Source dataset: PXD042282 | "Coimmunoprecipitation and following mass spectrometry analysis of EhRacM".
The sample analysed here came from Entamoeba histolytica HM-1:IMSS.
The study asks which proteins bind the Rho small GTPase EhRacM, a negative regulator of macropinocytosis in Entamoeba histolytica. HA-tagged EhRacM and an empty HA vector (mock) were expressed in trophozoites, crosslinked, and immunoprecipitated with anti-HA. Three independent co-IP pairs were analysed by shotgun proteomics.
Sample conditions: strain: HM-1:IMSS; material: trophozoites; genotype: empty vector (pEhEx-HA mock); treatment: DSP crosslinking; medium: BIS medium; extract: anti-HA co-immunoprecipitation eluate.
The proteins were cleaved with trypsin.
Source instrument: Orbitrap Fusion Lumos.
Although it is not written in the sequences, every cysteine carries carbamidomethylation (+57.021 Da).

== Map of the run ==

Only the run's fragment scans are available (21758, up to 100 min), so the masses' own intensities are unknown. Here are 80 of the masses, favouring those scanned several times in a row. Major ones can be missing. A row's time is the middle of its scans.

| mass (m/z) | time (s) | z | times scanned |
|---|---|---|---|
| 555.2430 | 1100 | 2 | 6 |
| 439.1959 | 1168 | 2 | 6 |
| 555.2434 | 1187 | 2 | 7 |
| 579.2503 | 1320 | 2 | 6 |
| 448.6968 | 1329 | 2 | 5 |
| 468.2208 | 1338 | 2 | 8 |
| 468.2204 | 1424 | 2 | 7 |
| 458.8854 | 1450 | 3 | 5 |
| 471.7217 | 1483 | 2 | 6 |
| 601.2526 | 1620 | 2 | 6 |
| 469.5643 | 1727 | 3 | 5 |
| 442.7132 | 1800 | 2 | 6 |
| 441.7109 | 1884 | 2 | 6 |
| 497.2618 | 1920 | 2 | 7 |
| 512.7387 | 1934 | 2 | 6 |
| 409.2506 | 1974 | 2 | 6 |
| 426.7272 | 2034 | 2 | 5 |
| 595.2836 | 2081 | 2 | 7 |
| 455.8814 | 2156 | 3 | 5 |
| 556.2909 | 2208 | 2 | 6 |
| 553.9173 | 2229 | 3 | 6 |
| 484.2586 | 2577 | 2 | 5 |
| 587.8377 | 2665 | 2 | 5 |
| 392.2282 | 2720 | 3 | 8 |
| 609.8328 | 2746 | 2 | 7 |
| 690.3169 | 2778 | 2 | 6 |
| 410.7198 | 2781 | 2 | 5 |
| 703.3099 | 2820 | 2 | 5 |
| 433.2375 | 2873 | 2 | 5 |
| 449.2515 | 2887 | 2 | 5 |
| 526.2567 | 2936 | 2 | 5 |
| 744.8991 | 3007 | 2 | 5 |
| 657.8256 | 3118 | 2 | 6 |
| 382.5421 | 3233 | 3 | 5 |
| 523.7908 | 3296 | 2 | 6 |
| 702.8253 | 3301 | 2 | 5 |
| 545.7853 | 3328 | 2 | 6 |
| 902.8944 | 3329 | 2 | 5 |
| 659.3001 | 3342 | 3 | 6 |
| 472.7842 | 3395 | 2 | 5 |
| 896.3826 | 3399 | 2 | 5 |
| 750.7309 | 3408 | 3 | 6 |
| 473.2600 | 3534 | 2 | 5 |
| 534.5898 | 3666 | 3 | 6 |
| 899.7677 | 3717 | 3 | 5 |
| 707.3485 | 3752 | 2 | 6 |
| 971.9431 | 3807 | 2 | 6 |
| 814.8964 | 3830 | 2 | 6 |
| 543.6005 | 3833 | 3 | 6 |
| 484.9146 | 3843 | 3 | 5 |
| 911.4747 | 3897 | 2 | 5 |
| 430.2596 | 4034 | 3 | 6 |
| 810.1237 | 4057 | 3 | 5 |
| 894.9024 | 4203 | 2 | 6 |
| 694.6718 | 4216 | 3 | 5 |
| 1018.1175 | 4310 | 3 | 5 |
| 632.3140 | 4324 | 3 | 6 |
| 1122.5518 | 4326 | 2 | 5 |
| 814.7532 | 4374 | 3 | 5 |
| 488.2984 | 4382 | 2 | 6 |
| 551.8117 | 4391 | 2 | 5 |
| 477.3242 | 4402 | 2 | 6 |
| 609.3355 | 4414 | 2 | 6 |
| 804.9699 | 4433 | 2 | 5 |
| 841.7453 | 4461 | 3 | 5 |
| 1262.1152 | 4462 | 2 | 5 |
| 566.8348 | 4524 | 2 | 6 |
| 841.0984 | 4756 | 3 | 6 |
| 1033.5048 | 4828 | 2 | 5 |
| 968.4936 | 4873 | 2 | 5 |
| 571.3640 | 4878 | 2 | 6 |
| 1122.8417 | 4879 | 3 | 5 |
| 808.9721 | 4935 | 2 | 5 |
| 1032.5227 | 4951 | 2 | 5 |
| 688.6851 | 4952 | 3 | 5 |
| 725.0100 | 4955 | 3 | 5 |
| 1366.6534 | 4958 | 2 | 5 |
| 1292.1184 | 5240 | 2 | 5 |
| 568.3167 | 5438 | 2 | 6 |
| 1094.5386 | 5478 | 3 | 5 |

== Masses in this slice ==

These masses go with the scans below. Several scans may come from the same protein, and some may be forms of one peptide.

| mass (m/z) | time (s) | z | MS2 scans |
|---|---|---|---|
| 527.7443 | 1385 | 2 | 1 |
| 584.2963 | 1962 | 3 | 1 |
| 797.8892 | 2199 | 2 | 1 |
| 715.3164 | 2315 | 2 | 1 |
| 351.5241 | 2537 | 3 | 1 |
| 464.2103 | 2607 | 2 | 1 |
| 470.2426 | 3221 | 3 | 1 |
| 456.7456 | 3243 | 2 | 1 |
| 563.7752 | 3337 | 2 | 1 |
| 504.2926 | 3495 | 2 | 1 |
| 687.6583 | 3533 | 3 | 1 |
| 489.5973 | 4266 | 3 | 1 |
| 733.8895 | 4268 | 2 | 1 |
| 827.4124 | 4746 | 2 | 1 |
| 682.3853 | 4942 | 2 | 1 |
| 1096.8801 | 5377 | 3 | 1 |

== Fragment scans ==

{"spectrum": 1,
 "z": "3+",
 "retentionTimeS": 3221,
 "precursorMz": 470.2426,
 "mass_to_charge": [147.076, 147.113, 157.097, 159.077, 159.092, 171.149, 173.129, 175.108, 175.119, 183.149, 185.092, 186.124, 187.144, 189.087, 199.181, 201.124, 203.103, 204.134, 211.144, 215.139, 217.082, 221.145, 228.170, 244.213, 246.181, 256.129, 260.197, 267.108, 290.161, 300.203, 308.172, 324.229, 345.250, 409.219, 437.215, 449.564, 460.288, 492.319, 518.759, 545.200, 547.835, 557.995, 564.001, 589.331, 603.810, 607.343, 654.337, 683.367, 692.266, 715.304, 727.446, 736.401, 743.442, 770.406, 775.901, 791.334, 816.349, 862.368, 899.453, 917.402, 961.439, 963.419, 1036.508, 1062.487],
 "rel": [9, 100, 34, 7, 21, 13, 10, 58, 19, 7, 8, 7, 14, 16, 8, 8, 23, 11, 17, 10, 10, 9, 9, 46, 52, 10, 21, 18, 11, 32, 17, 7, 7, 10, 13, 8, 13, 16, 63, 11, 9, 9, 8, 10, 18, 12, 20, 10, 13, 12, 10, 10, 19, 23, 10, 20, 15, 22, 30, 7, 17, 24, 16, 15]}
Peak assignments: 147.113 y1, 246.181 y2, 345.250 y3, 173.129 y3(2+), 492.319 y4, 607.343 y5, 770.406 y6, 899.453 y7, 1036.508 y8, 518.759 y8(2+), 603.810 y10(2+), 654.337 y11(2+), 203.103 b2, 917.402 b8, 228.170 y2-H2O, 589.331 y5-H2O, 185.092 b2-H2O, 175.108 a2, 159.077 int. TG, 267.108 int. HE, 308.172 int. GIH, 409.219 int. TGIH, 437.215 int. GIHE, 545.200 int. HEYD
Leading candidate: TTGIHEYDFVVK (confident)

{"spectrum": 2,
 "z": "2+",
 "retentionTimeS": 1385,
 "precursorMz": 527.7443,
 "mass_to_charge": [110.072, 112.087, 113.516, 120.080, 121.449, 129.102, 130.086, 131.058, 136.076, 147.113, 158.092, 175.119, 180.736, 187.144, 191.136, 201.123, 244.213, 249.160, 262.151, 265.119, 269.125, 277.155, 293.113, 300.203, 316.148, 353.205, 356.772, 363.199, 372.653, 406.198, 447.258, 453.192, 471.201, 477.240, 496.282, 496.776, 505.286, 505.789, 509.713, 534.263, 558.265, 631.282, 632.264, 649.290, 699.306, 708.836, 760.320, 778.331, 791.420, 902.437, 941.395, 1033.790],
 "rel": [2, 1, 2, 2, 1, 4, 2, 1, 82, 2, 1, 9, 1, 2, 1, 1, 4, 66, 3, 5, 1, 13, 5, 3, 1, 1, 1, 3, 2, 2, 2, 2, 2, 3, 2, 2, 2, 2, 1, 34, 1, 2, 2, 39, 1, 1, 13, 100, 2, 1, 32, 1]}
Peak assignments: 175.119 y1, 262.151 y2, 363.199 y3, 477.240 y4, 534.263 y5, 649.290 y6, 778.331 y7, 941.395 y8, 471.201 y8(2+), 277.155 b2, 406.198 b3, 158.092 y1-NH3, 631.282 y6-H2O, 632.264 y6-NH3, 760.320 y7-H2O, 249.160 a2, 265.119 int. YE-CO, 293.113 int. YE, 112.087 imm R-NH3, 136.076 imm Y
Leading candidate: LYEDGNTSR (confident)

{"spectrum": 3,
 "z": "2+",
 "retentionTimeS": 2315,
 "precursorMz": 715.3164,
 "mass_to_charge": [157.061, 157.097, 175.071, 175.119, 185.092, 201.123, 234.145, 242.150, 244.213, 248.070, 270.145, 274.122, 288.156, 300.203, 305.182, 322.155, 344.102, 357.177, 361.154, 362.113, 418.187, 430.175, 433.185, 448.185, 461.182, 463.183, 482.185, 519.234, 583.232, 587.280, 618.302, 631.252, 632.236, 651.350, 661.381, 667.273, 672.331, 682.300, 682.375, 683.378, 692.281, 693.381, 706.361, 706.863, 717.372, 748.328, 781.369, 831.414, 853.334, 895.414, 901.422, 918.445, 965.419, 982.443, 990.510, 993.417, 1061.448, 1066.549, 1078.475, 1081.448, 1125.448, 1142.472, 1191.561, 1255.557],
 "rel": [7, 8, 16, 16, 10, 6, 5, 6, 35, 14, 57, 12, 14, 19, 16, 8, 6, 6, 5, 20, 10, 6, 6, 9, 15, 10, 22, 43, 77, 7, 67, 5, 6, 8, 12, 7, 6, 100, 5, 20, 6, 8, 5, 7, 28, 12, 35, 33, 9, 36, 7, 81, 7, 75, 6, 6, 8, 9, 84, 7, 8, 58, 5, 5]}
Peak assignments: 175.119 y1, 322.155 y2, 482.185 y3, 583.232 y4, 682.300 y5, 781.369 y6, 895.414 y7, 982.443 y8, 1142.472 y9, 1255.557 y10, 175.071 b2, 288.156 b3, 448.185 b4, 748.328 b7, 418.187 y3-CH4SO, 519.234 y4-CH4SO, 618.302 y5-CH4SO, 717.372 y6-CH4SO, 831.414 y7-CH4SO, 918.445 y8-CH4SO, 965.419 y8-NH3, 1078.475 y9-CH4SO, 1125.448 y9-NH3, 1191.561 y10-CH4SO, 157.061 b2-H2O, 270.145 b3-H2O, 430.175 b4-H2O, 631.252 b6-H2O, 632.236 b6-NH3, 201.123 int. SI, 248.070 int. CS, 274.122 int. IC, 344.102 int. CSN-H2O, 361.154 int. SIC, 362.113 int. CSN, 461.182 int. CSNV
Leading candidate: SSICSNVVTCM[+15.9949]R (confident)

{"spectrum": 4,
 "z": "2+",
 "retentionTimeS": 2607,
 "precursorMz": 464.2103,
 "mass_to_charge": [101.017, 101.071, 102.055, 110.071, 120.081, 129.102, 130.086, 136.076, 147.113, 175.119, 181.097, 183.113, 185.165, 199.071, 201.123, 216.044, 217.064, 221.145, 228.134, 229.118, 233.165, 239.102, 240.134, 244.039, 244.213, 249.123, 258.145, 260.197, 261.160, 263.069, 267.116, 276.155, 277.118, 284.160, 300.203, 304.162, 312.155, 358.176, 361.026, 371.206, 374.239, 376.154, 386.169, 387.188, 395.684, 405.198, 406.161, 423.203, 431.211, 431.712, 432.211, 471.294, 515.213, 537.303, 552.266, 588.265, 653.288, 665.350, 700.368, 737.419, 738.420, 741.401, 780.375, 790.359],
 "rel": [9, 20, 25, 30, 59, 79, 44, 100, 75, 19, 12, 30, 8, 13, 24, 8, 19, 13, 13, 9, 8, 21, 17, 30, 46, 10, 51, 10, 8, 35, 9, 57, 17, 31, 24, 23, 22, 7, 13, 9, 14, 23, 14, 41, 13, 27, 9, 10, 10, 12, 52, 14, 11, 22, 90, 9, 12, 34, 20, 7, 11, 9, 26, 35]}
Peak assignments: 147.113 y1, 276.155 y2, 405.198 y3, 552.266 y4, 665.350 y5, 780.375 y6, 263.069 b2, 376.154 b3, 129.102 y1-H2O, 130.086 y1-NH3, 258.145 y2-H2O, 387.188 y3-H2O, 199.071 b2-CH4SO, 312.155 b3-CH4SO, 588.265 b5-CH4SO, 432.211 parent-CH4SO(2+), 406.161 int. FEE, 102.055 imm E, 120.081 imm F
Leading candidate: M[+15.9949]DLFEEK (confident)

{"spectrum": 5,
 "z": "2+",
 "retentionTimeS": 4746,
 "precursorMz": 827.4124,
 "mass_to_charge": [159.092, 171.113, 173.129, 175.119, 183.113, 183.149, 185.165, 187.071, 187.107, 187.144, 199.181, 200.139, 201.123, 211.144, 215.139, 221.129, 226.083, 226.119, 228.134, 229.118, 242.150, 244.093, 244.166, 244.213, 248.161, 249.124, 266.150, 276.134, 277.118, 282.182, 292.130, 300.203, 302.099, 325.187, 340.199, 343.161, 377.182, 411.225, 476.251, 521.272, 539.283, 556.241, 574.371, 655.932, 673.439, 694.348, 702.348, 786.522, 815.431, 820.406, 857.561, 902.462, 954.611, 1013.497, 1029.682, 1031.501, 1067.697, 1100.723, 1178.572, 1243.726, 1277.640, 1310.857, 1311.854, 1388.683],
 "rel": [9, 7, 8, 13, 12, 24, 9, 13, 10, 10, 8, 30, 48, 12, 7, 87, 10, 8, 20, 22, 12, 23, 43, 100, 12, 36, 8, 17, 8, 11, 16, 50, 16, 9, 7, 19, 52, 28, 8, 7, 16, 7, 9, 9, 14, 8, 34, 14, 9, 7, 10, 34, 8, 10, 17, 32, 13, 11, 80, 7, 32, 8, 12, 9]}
Peak assignments: 248.161 y2, 411.225 y3, 539.283 y4, 702.348 y5, 815.431 y6, 902.462 y7, 1031.501 y8, 1178.572 y9, 1277.640 y10, 249.124 b2, 377.182 b3, 476.251 b4, 521.272 y4-H2O, 1013.497 y8-H2O, 1388.683 y11-NH3, 694.348 y11-H2O(2+), 221.129 a2, 556.241 int. YQYT
Leading candidate: TFQVFESIYQYTK (confident)

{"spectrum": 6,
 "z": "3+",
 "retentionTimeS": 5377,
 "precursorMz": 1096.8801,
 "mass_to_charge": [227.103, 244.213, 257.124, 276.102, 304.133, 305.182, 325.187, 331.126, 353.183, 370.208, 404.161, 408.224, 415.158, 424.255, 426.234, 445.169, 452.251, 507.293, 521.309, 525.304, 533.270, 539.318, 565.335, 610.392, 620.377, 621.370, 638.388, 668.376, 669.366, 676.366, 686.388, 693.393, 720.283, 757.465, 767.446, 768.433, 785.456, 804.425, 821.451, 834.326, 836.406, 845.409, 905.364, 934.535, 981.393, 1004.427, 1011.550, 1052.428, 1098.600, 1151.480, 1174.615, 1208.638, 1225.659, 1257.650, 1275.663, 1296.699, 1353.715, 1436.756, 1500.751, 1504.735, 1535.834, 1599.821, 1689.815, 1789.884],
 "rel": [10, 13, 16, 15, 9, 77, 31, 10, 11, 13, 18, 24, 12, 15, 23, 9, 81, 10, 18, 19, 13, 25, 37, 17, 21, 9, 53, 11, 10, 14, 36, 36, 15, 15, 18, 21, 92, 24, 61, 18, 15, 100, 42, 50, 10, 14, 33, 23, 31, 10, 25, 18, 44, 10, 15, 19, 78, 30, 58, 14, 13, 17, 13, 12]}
Peak assignments: 305.182 y3, 452.251 y4, 565.335 y5, 693.393 y6, 821.451 y7, 934.535 y8, 1225.659 y10, 1296.699 y11, 1353.715 y12, 1500.751 y13, 1599.821 y14, 424.255 b4, 525.304 b5, 638.388 b6, 785.456 b7, 1011.550 b9, 1174.615 b10, 1275.663 b11, 1504.735 b14, 1689.815 b16, 676.366 y6-NH3, 804.425 y7-NH3, 1208.638 y10-NH3, 1436.756 y13-CH4SO, 507.293 b5-H2O, 620.377 b6-H2O, 767.446 b7-H2O, 768.433 b7-NH3, 1257.650 b11-H2O, 610.392 a6, 757.465 a7, 227.103 int. PE, 257.124 int. QQ, 276.102 int. M[+15.9949]GA, 304.133 int. VM[+15.9949]G, 325.187 int. PLN, 331.126 int. TGGD, 370.208 int. IQQ, 404.161 int. M[+15.9949]GAQ, 426.234 int. PLNT, 533.270 int. QYIQ, 539.318 int. PLNTI, 686.388 int. PLNTIF
Leading candidate: VPLNTIFPEYTGGDNAVM[+15.9949]GAQYIQQLFTGK (confident)

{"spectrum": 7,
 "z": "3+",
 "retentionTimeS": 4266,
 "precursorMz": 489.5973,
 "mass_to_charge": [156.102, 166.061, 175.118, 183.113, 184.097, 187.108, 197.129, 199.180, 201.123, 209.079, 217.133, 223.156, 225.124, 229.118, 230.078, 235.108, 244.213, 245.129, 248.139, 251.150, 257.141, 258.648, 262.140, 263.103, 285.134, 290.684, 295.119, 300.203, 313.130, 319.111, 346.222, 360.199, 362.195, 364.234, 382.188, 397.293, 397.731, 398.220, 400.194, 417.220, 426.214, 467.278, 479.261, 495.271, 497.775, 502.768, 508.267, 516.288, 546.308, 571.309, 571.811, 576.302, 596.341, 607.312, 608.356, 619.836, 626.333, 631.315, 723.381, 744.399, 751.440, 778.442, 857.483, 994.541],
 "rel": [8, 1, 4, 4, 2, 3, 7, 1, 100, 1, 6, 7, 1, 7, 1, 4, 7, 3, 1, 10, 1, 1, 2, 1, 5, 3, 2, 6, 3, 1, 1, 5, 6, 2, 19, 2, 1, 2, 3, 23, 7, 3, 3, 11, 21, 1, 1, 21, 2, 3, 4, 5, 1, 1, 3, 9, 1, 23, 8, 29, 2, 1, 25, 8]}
Peak assignments: 175.118 y1, 360.199 y3, 417.220 y4, 516.288 y5, 258.648 y5(2+), 631.315 y6, 744.399 y7, 857.483 y8, 994.541 y9, 497.775 y9(2+), 571.309 y10(2+), 619.836 y11(2+), 229.118 b2, 723.381 b6, 362.195 b6(2+), 400.194 y4-NH3, 201.123 a2, 217.133 int. PF-CO, 223.156 int. HL-CO, 245.129 int. PF, 251.150 int. HL, 257.141 int. FH-CO, 285.134 int. FH, 364.234 int. HLI, 382.188 int. PFH, 398.220 int. FHL, 479.261 int. HLID, 495.271 int. IPFH, 608.356 int. PFHLI
Leading candidate: DIPFHLIDVGGQR (confident)

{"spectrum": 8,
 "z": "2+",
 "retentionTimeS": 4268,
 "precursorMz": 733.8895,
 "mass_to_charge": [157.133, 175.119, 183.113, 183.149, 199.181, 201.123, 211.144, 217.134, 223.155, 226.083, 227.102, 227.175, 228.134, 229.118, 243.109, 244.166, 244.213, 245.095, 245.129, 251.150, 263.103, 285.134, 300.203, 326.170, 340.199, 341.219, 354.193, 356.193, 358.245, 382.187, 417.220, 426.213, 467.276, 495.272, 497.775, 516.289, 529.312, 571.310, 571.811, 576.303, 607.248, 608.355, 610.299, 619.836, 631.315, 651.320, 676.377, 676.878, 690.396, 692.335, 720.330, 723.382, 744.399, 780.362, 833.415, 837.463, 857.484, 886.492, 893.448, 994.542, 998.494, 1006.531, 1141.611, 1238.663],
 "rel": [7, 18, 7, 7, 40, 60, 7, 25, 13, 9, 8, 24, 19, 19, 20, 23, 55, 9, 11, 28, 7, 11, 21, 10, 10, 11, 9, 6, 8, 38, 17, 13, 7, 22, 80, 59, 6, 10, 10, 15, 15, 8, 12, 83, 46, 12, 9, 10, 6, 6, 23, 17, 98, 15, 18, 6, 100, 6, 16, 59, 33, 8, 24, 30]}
Same neutral mass as scan 7, at another charge and at about the same time. The peaks in common include that scan's y5, y6, y7, y8, y9, y9(2+), y10(2+) and y11(2+).
Peak assignments: 175.119 y1, 417.220 y4, 516.289 y5, 631.315 y6, 744.399 y7, 857.484 y8, 994.542 y9, 497.775 y9(2+), 1141.611 y10, 571.310 y10(2+), 1238.663 y11, 619.836 y11(2+), 676.377 y12(2+), 229.118 b2, 326.170 b3, 610.299 b5, 723.382 b6, 201.123 a2, 183.149 int. IP-CO, 199.181 int. LI-CO, 211.144 int. IP, 217.134 int. PF-CO, 223.155 int. HL-CO, 227.175 int. LI, 243.109 int. GGQ, 245.129 int. PF, 251.150 int. HL, 285.134 int. FH, 382.187 int. PFH, 495.272 int. IPFH, 608.355 int. PFHLI, 571.811 y10(2+) M+1, 676.878 y12(2+) M+1
Leading candidate: DIPFHLIDVGGQR (confident)
Another precursor seems to contribute: FDEALLEGFQSGR, charge 2, m/z 734.86; its peaks: 263.103 b2, 651.320 y6, 780.362 y7, 893.448 y8, 1006.531 y9

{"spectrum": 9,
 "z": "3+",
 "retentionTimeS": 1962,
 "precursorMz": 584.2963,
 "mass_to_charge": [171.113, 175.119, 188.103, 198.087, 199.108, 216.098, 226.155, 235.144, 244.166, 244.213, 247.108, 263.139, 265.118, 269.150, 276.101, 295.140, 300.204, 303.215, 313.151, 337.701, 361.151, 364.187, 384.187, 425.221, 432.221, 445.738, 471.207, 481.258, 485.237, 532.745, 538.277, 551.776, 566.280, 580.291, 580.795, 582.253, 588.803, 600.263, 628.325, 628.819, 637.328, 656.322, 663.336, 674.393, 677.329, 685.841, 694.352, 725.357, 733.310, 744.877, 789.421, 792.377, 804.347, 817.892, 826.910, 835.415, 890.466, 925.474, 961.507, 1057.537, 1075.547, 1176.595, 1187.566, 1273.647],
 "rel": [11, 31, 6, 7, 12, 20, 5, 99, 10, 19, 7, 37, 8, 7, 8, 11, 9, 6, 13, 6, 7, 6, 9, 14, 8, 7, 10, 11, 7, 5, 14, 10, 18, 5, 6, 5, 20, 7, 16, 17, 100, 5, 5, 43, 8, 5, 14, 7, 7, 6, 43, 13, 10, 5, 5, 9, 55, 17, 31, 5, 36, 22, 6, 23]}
Peak assignments: 175.119 y1, 303.215 y2, 674.393 y6, 337.701 y6(2+), 789.421 y7, 890.466 y8, 445.738 y8(2+), 961.507 y9, 481.258 y9(2+), 1075.547 y10, 538.277 y10(2+), 1176.595 y11, 588.803 y11(2+), 1273.647 y12, 637.328 y12(2+), 694.352 y13(2+), 744.877 y14(2+), 263.139 b2, 364.187 b3, 1057.537 y10-H2O, 580.291 y11-NH3(2+), 628.325 y12-H2O(2+), 628.819 y12-NH3(2+), 685.841 y13-NH3(2+), 817.892 y15-NH3(2+), 235.144 a2, 171.113 int. PT-CO, 188.103 int. TN-CO, 198.087 int. TN-H2O, 199.108 int. PT, 216.098 int. TN, 247.108 int. YT-H2O, 265.118 int. YT, 295.140 int. TNP-H2O, 313.151 int. TNP, 384.187 int. PTNA, 485.237 int. PTNAT, 600.263 int. PTNATD, 580.795 y11-NH3(2+) M+1
Leading candidate: VYTNPTNATDGSNIKR (confident)

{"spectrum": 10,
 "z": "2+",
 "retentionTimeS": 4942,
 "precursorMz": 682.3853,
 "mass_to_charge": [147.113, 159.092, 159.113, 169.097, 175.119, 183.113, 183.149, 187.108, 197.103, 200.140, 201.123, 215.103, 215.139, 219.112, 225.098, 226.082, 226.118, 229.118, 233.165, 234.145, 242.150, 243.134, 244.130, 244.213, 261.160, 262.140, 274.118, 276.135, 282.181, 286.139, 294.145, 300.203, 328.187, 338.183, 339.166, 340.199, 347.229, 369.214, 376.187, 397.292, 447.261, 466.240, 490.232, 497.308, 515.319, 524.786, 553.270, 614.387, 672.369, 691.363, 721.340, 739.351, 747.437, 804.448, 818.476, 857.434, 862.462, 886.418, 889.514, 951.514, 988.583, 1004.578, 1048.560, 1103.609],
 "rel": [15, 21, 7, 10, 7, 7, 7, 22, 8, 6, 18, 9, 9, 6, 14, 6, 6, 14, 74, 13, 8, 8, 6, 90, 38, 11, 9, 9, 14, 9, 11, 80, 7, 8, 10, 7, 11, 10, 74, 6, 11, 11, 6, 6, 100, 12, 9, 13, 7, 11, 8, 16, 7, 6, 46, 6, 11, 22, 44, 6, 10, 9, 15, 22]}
Peak assignments: 147.113 y1, 234.145 y2, 347.229 y3, 515.319 y5, 614.387 y6, 818.476 y8, 889.514 y9, 988.583 y10, 1103.609 y11, 261.160 b2, 376.187 b3, 497.308 y5-H2O, 233.165 a2, 169.097 int. PA, 183.113 int. LS-H2O, 187.108 int. DV-CO, 201.123 int. LS, 215.103 int. DV, 229.118 int. LD, 276.135 int. AGF, 282.181 int. PAL, 286.139 int. DVA, 328.187 int. LDV, 369.214 int. PALS
Leading candidate: FLDVAGFVPALSK (confident)

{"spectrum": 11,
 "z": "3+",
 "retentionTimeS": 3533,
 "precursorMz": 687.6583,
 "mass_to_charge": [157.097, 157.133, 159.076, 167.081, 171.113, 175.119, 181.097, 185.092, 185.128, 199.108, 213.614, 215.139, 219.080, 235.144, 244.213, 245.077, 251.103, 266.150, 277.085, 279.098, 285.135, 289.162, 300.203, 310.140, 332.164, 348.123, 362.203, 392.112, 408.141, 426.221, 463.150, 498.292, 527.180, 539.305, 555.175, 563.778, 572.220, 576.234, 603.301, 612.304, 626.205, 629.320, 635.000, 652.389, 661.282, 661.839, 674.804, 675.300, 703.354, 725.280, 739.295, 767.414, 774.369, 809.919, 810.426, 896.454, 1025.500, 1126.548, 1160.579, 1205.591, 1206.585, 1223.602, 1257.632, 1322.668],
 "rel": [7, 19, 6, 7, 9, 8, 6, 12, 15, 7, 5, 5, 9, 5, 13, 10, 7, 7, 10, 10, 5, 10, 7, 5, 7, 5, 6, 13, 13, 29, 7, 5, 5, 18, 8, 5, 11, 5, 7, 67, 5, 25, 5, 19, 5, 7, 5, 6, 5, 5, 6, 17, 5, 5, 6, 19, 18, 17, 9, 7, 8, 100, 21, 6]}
Peak assignments: 175.119 y1, 289.162 y2, 426.221 y3, 213.614 y3(2+), 539.305 y4, 652.389 y5, 767.414 y6, 896.454 y7, 1025.500 y8, 1126.548 y9, 563.778 y9(2+), 1223.602 y10, 612.304 y10(2+), 1322.668 y11, 661.839 y11(2+), 185.128 b2, 332.164 b3, 576.234 b5, 739.295 b6, 1205.591 y10-H2O, 1206.585 y10-NH3, 603.301 y10-H2O(2+), 675.300 b6-CH4SO, 774.369 b7-CH4SO, 157.133 a2, 171.113 int. PT-CO, 181.097 int. PT-H2O, 199.108 int. PT, 219.080 int. AM[+15.9949], 245.077 int. ED, 251.103 int. DY-CO, 277.085 int. M[+15.9949]E, 279.098 int. DY, 348.123 int. AM[+15.9949]E, 392.112 int. M[+15.9949]ED, 408.141 int. EDY, 463.150 int. AM[+15.9949]ED, 555.175 int. M[+15.9949]EDY, 572.220 int. PTEED
Leading candidate: IAM[+15.9949]EDYVPTEEDLIHNR (confident)

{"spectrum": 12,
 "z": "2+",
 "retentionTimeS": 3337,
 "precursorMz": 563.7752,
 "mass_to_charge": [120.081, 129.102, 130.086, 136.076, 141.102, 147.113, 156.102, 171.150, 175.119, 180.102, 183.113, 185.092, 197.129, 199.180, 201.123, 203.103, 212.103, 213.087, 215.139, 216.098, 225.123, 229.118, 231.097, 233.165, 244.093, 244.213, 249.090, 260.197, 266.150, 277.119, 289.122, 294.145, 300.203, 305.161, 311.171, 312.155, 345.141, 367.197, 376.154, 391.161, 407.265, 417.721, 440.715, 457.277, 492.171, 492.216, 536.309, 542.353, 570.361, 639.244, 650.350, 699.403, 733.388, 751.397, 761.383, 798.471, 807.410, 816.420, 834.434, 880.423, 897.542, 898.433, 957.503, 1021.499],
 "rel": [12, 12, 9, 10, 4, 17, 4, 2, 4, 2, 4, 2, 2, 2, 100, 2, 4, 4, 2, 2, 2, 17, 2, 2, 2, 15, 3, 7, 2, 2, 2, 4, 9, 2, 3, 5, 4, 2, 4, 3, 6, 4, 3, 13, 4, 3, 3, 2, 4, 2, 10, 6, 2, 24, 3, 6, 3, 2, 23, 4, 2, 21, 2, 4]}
Peak assignments: 147.113 y1, 260.197 y2, 407.265 y3, 536.309 y4, 650.350 y5, 751.397 y6, 898.433 y7, 229.118 b2, 376.154 b3, 129.102 y1-H2O, 130.086 y1-NH3, 733.388 y6-H2O, 367.197 y6-H2O(2+), 834.434 y7-CH4SO, 880.423 y7-H2O, 440.715 y7-H2O(2+), 312.155 b3-CH4SO, 201.123 a2, 216.098 int. TN, 244.093 int. NE, 249.090 int. M[+15.9949]T, 277.119 int. EF, 345.141 int. TNE, 391.161 int. NEF, 120.081 imm F
Leading candidate: DIM[+15.9949]TNEFLK (confident)
Another precursor seems to contribute: ETVVEIPNVK, charge 2, m/z 564.32; its peaks: 231.097 b2, 457.277 y4, 570.361 y5, 699.403 y6, 798.471 y7, 897.542 y8

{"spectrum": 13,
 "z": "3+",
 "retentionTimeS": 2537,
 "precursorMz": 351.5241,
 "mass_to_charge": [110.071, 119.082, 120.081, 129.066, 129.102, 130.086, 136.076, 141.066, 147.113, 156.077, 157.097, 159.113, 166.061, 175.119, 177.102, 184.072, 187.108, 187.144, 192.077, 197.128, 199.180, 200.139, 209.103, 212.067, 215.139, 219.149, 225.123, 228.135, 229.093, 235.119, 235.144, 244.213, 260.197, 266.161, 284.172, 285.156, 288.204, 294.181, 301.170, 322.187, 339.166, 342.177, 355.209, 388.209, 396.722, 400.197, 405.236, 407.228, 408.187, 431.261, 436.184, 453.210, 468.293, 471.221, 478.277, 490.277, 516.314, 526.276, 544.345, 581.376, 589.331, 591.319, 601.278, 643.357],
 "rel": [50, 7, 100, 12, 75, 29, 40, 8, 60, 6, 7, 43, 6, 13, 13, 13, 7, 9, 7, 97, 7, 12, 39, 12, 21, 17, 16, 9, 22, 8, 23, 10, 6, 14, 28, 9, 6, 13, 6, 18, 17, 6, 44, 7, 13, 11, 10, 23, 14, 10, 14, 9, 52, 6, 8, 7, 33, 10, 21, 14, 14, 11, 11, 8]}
Peak assignments: 147.113 y1, 407.228 y3, 643.357 y5, 322.187 y5(2+), 129.102 y1-H2O, 130.086 y1-NH3, 526.276 y4-H2O, 219.149 a2, 400.197 int. YVH, 110.071 imm H, 120.081 imm F, 136.076 imm Y
Leading candidate: FVYVHPYK (fairly confident)
Another precursor seems to contribute: ELNNLLAHK, charge 3, m/z 351.20; its peaks: 284.172 y2, 355.209 y3, 468.293 y4, 471.221 b4, 581.376 y5

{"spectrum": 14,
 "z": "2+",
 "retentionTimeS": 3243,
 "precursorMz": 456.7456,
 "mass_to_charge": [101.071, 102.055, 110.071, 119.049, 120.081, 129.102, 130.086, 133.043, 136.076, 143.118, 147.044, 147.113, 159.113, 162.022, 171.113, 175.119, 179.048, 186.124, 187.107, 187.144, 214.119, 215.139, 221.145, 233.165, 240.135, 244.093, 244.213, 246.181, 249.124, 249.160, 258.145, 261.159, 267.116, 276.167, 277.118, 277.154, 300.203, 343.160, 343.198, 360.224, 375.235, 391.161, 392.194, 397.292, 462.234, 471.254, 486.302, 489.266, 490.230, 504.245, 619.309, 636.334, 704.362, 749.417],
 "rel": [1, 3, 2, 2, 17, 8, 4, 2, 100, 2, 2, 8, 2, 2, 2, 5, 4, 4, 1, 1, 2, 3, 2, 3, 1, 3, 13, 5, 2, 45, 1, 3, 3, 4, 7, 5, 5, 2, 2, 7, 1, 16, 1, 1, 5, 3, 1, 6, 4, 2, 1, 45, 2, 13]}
Peak assignments: 147.113 y1, 246.181 y2, 360.224 y3, 489.266 y4, 636.334 y5, 749.417 y6, 277.154 b2, 129.102 y1-H2O, 130.086 y1-NH3, 343.198 y3-NH3, 471.254 y4-H2O, 619.309 y5-NH3, 249.160 a2, 186.124 int. NV-CO, 214.119 int. NV, 233.165 int. LF-CO, 244.093 int. EN, 249.124 int. FE-CO, 261.159 int. LF, 277.118 int. FE, 343.160 int. ENV, 391.161 int. FEN, 490.230 int. FENV, 504.245 int. LFEN, 102.055 imm E, 120.081 imm F, 136.076 imm Y
Leading candidate: YLFENVK (confident)

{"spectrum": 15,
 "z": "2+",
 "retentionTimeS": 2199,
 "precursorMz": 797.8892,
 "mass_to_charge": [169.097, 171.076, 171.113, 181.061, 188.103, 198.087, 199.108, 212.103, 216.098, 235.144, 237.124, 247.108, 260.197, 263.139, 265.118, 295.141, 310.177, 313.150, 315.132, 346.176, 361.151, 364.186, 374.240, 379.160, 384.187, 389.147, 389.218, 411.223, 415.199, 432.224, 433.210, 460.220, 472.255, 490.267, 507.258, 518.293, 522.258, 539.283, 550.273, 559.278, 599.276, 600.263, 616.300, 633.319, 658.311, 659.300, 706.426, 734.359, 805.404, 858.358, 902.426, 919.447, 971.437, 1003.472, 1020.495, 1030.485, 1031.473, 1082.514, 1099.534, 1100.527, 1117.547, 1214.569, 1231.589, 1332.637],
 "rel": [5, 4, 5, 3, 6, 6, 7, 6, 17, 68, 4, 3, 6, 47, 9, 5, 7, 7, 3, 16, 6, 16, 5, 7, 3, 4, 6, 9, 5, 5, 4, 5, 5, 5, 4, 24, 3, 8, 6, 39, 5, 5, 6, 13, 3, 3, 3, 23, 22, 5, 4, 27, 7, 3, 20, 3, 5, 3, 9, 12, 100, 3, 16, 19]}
Relative to scan 9, the neutral mass is about 156.10 Da lighter. The peaks in common include that scan's b2 and b3. Shifted by that mass: scan 9's y6 to 518.293 (y5 here), y7 to 633.319 (y6 here), y9 to 805.404 (y8 here), y10 to 919.447 (y9 here), y11 to 1020.495 (y10 here).
Peak assignments: 260.197 y2, 374.240 y3, 518.293 y5, 633.319 y6, 805.404 y8, 919.447 y9, 1020.495 y10, 1117.547 y11, 559.278 y11(2+), 1231.589 y12, 616.300 y12(2+), 1332.637 y13, 263.139 b2, 364.186 b3, 902.426 y9-NH3, 1003.472 y10-NH3, 1099.534 y11-H2O, 1100.527 y11-NH3, 550.273 y11-H2O(2+), 1214.569 y12-NH3, 346.176 b3-H2O, 659.300 b6-NH3, 235.144 a2, 171.113 int. PT-CO, 188.103 int. TN-CO, 198.087 int. TN-H2O, 199.108 int. PT, 212.103 int. NP, 216.098 int. TN, 237.124 int. YT-CO, 247.108 int. YT-H2O, 265.118 int. YT, 295.141 int. TNP-H2O, 313.150 int. TNP, 361.151 int. YTN-H2O, 379.160 int. YTN, 384.187 int. PTNA, 600.263 int. PTNATD
Leading candidate: VYTNPTNATDGSNIK (confident)

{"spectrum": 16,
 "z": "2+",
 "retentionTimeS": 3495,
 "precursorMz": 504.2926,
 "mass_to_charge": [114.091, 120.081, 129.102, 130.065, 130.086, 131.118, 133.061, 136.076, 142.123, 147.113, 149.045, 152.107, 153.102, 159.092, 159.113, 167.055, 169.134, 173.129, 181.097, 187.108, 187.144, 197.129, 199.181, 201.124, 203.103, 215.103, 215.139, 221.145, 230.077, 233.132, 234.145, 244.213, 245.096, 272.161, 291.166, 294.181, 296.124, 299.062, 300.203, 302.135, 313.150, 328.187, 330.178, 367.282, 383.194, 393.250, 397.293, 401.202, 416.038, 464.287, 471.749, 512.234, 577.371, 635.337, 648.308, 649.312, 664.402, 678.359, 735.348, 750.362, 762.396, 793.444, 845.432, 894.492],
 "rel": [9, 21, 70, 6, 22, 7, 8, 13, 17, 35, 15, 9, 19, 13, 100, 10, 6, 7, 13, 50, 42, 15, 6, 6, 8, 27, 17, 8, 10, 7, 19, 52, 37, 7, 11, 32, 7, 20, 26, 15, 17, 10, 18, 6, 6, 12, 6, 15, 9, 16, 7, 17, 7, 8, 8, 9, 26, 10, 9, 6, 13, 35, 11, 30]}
Peak assignments: 147.113 y1, 294.181 y2, 393.250 y3, 464.287 y4, 577.371 y5, 664.402 y6, 793.444 y7, 894.492 y8, 215.139 b2, 129.102 y1-H2O, 130.086 y1-NH3, 197.129 b2-H2O, 187.144 a2, 272.161 int. SIA, 401.202 int. ESIA, 120.081 imm F
Leading candidate: LTESIAVFK (confident)

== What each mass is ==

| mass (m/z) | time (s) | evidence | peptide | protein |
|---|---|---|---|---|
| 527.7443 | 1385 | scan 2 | LYEDGNTSR | G protein alpha subunit, putative (C4M483) |
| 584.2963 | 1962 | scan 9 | VYTNPTNATDGSNIKR | G protein alpha subunit, putative (C4M483) |
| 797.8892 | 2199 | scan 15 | VYTNPTNATDGSNIK | G protein alpha subunit, putative (C4M483) |
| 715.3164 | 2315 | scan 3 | SSICSNVVTCM[+15.9949]R | G protein alpha subunit, putative (C4M483) |
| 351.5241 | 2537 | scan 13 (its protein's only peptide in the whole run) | FVYVHPYK | Galactose-inhibitable lectin, putative (C4M5G9) (rests on one peptide) |
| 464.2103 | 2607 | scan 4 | M[+15.9949]DLFEEK | G protein alpha subunit, putative (C4M483) |
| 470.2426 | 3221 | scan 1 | TTGIHEYDFVVK | G protein alpha subunit, putative (C4M483) |
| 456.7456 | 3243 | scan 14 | YLFENVK | G protein alpha subunit, putative (C4M483) |
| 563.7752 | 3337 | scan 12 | DIM[+15.9949]TNEFLK | G protein alpha subunit, putative (C4M483) |
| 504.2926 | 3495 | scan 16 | LTESIAVFK | G protein alpha subunit, putative (C4M483) |
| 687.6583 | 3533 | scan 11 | IAM[+15.9949]EDYVPTEEDLIHNR | G protein alpha subunit, putative (C4M483) |
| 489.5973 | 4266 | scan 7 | DIPFHLIDVGGQR | G protein alpha subunit, putative (C4M483) |
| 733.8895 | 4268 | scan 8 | DIPFHLIDVGGQR | G protein alpha subunit, putative (C4M483) |
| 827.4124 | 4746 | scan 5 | TFQVFESIYQYTK | Strumpellin (C4LTG1) |
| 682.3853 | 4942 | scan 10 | FLDVAGFVPALSK | Strumpellin (C4LTG1) |
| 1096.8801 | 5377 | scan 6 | VPLNTIFPEYTGGDNAVM[+15.9949]GAQYIQQLFTGK | G protein alpha subunit, putative (C4M483) |

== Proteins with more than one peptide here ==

- Scans 1, 2, 3, 4, 6, 7, 8, 9, 11, 12, 14, 15 and 16: 12 peptides of G protein alpha subunit, putative (EHI_140350, C4M483). These scans cover residues 61-72, 139-145, 147-163, 166-190, 219-245, 256-262, 266-295 and 320-335 of its 358 residues.
- Scans 5 and 10: 2 peptides of Strumpellin (EHI_045500, C4LTG1). These scans cover residues 90-102 and 972-984 of its 1117 residues.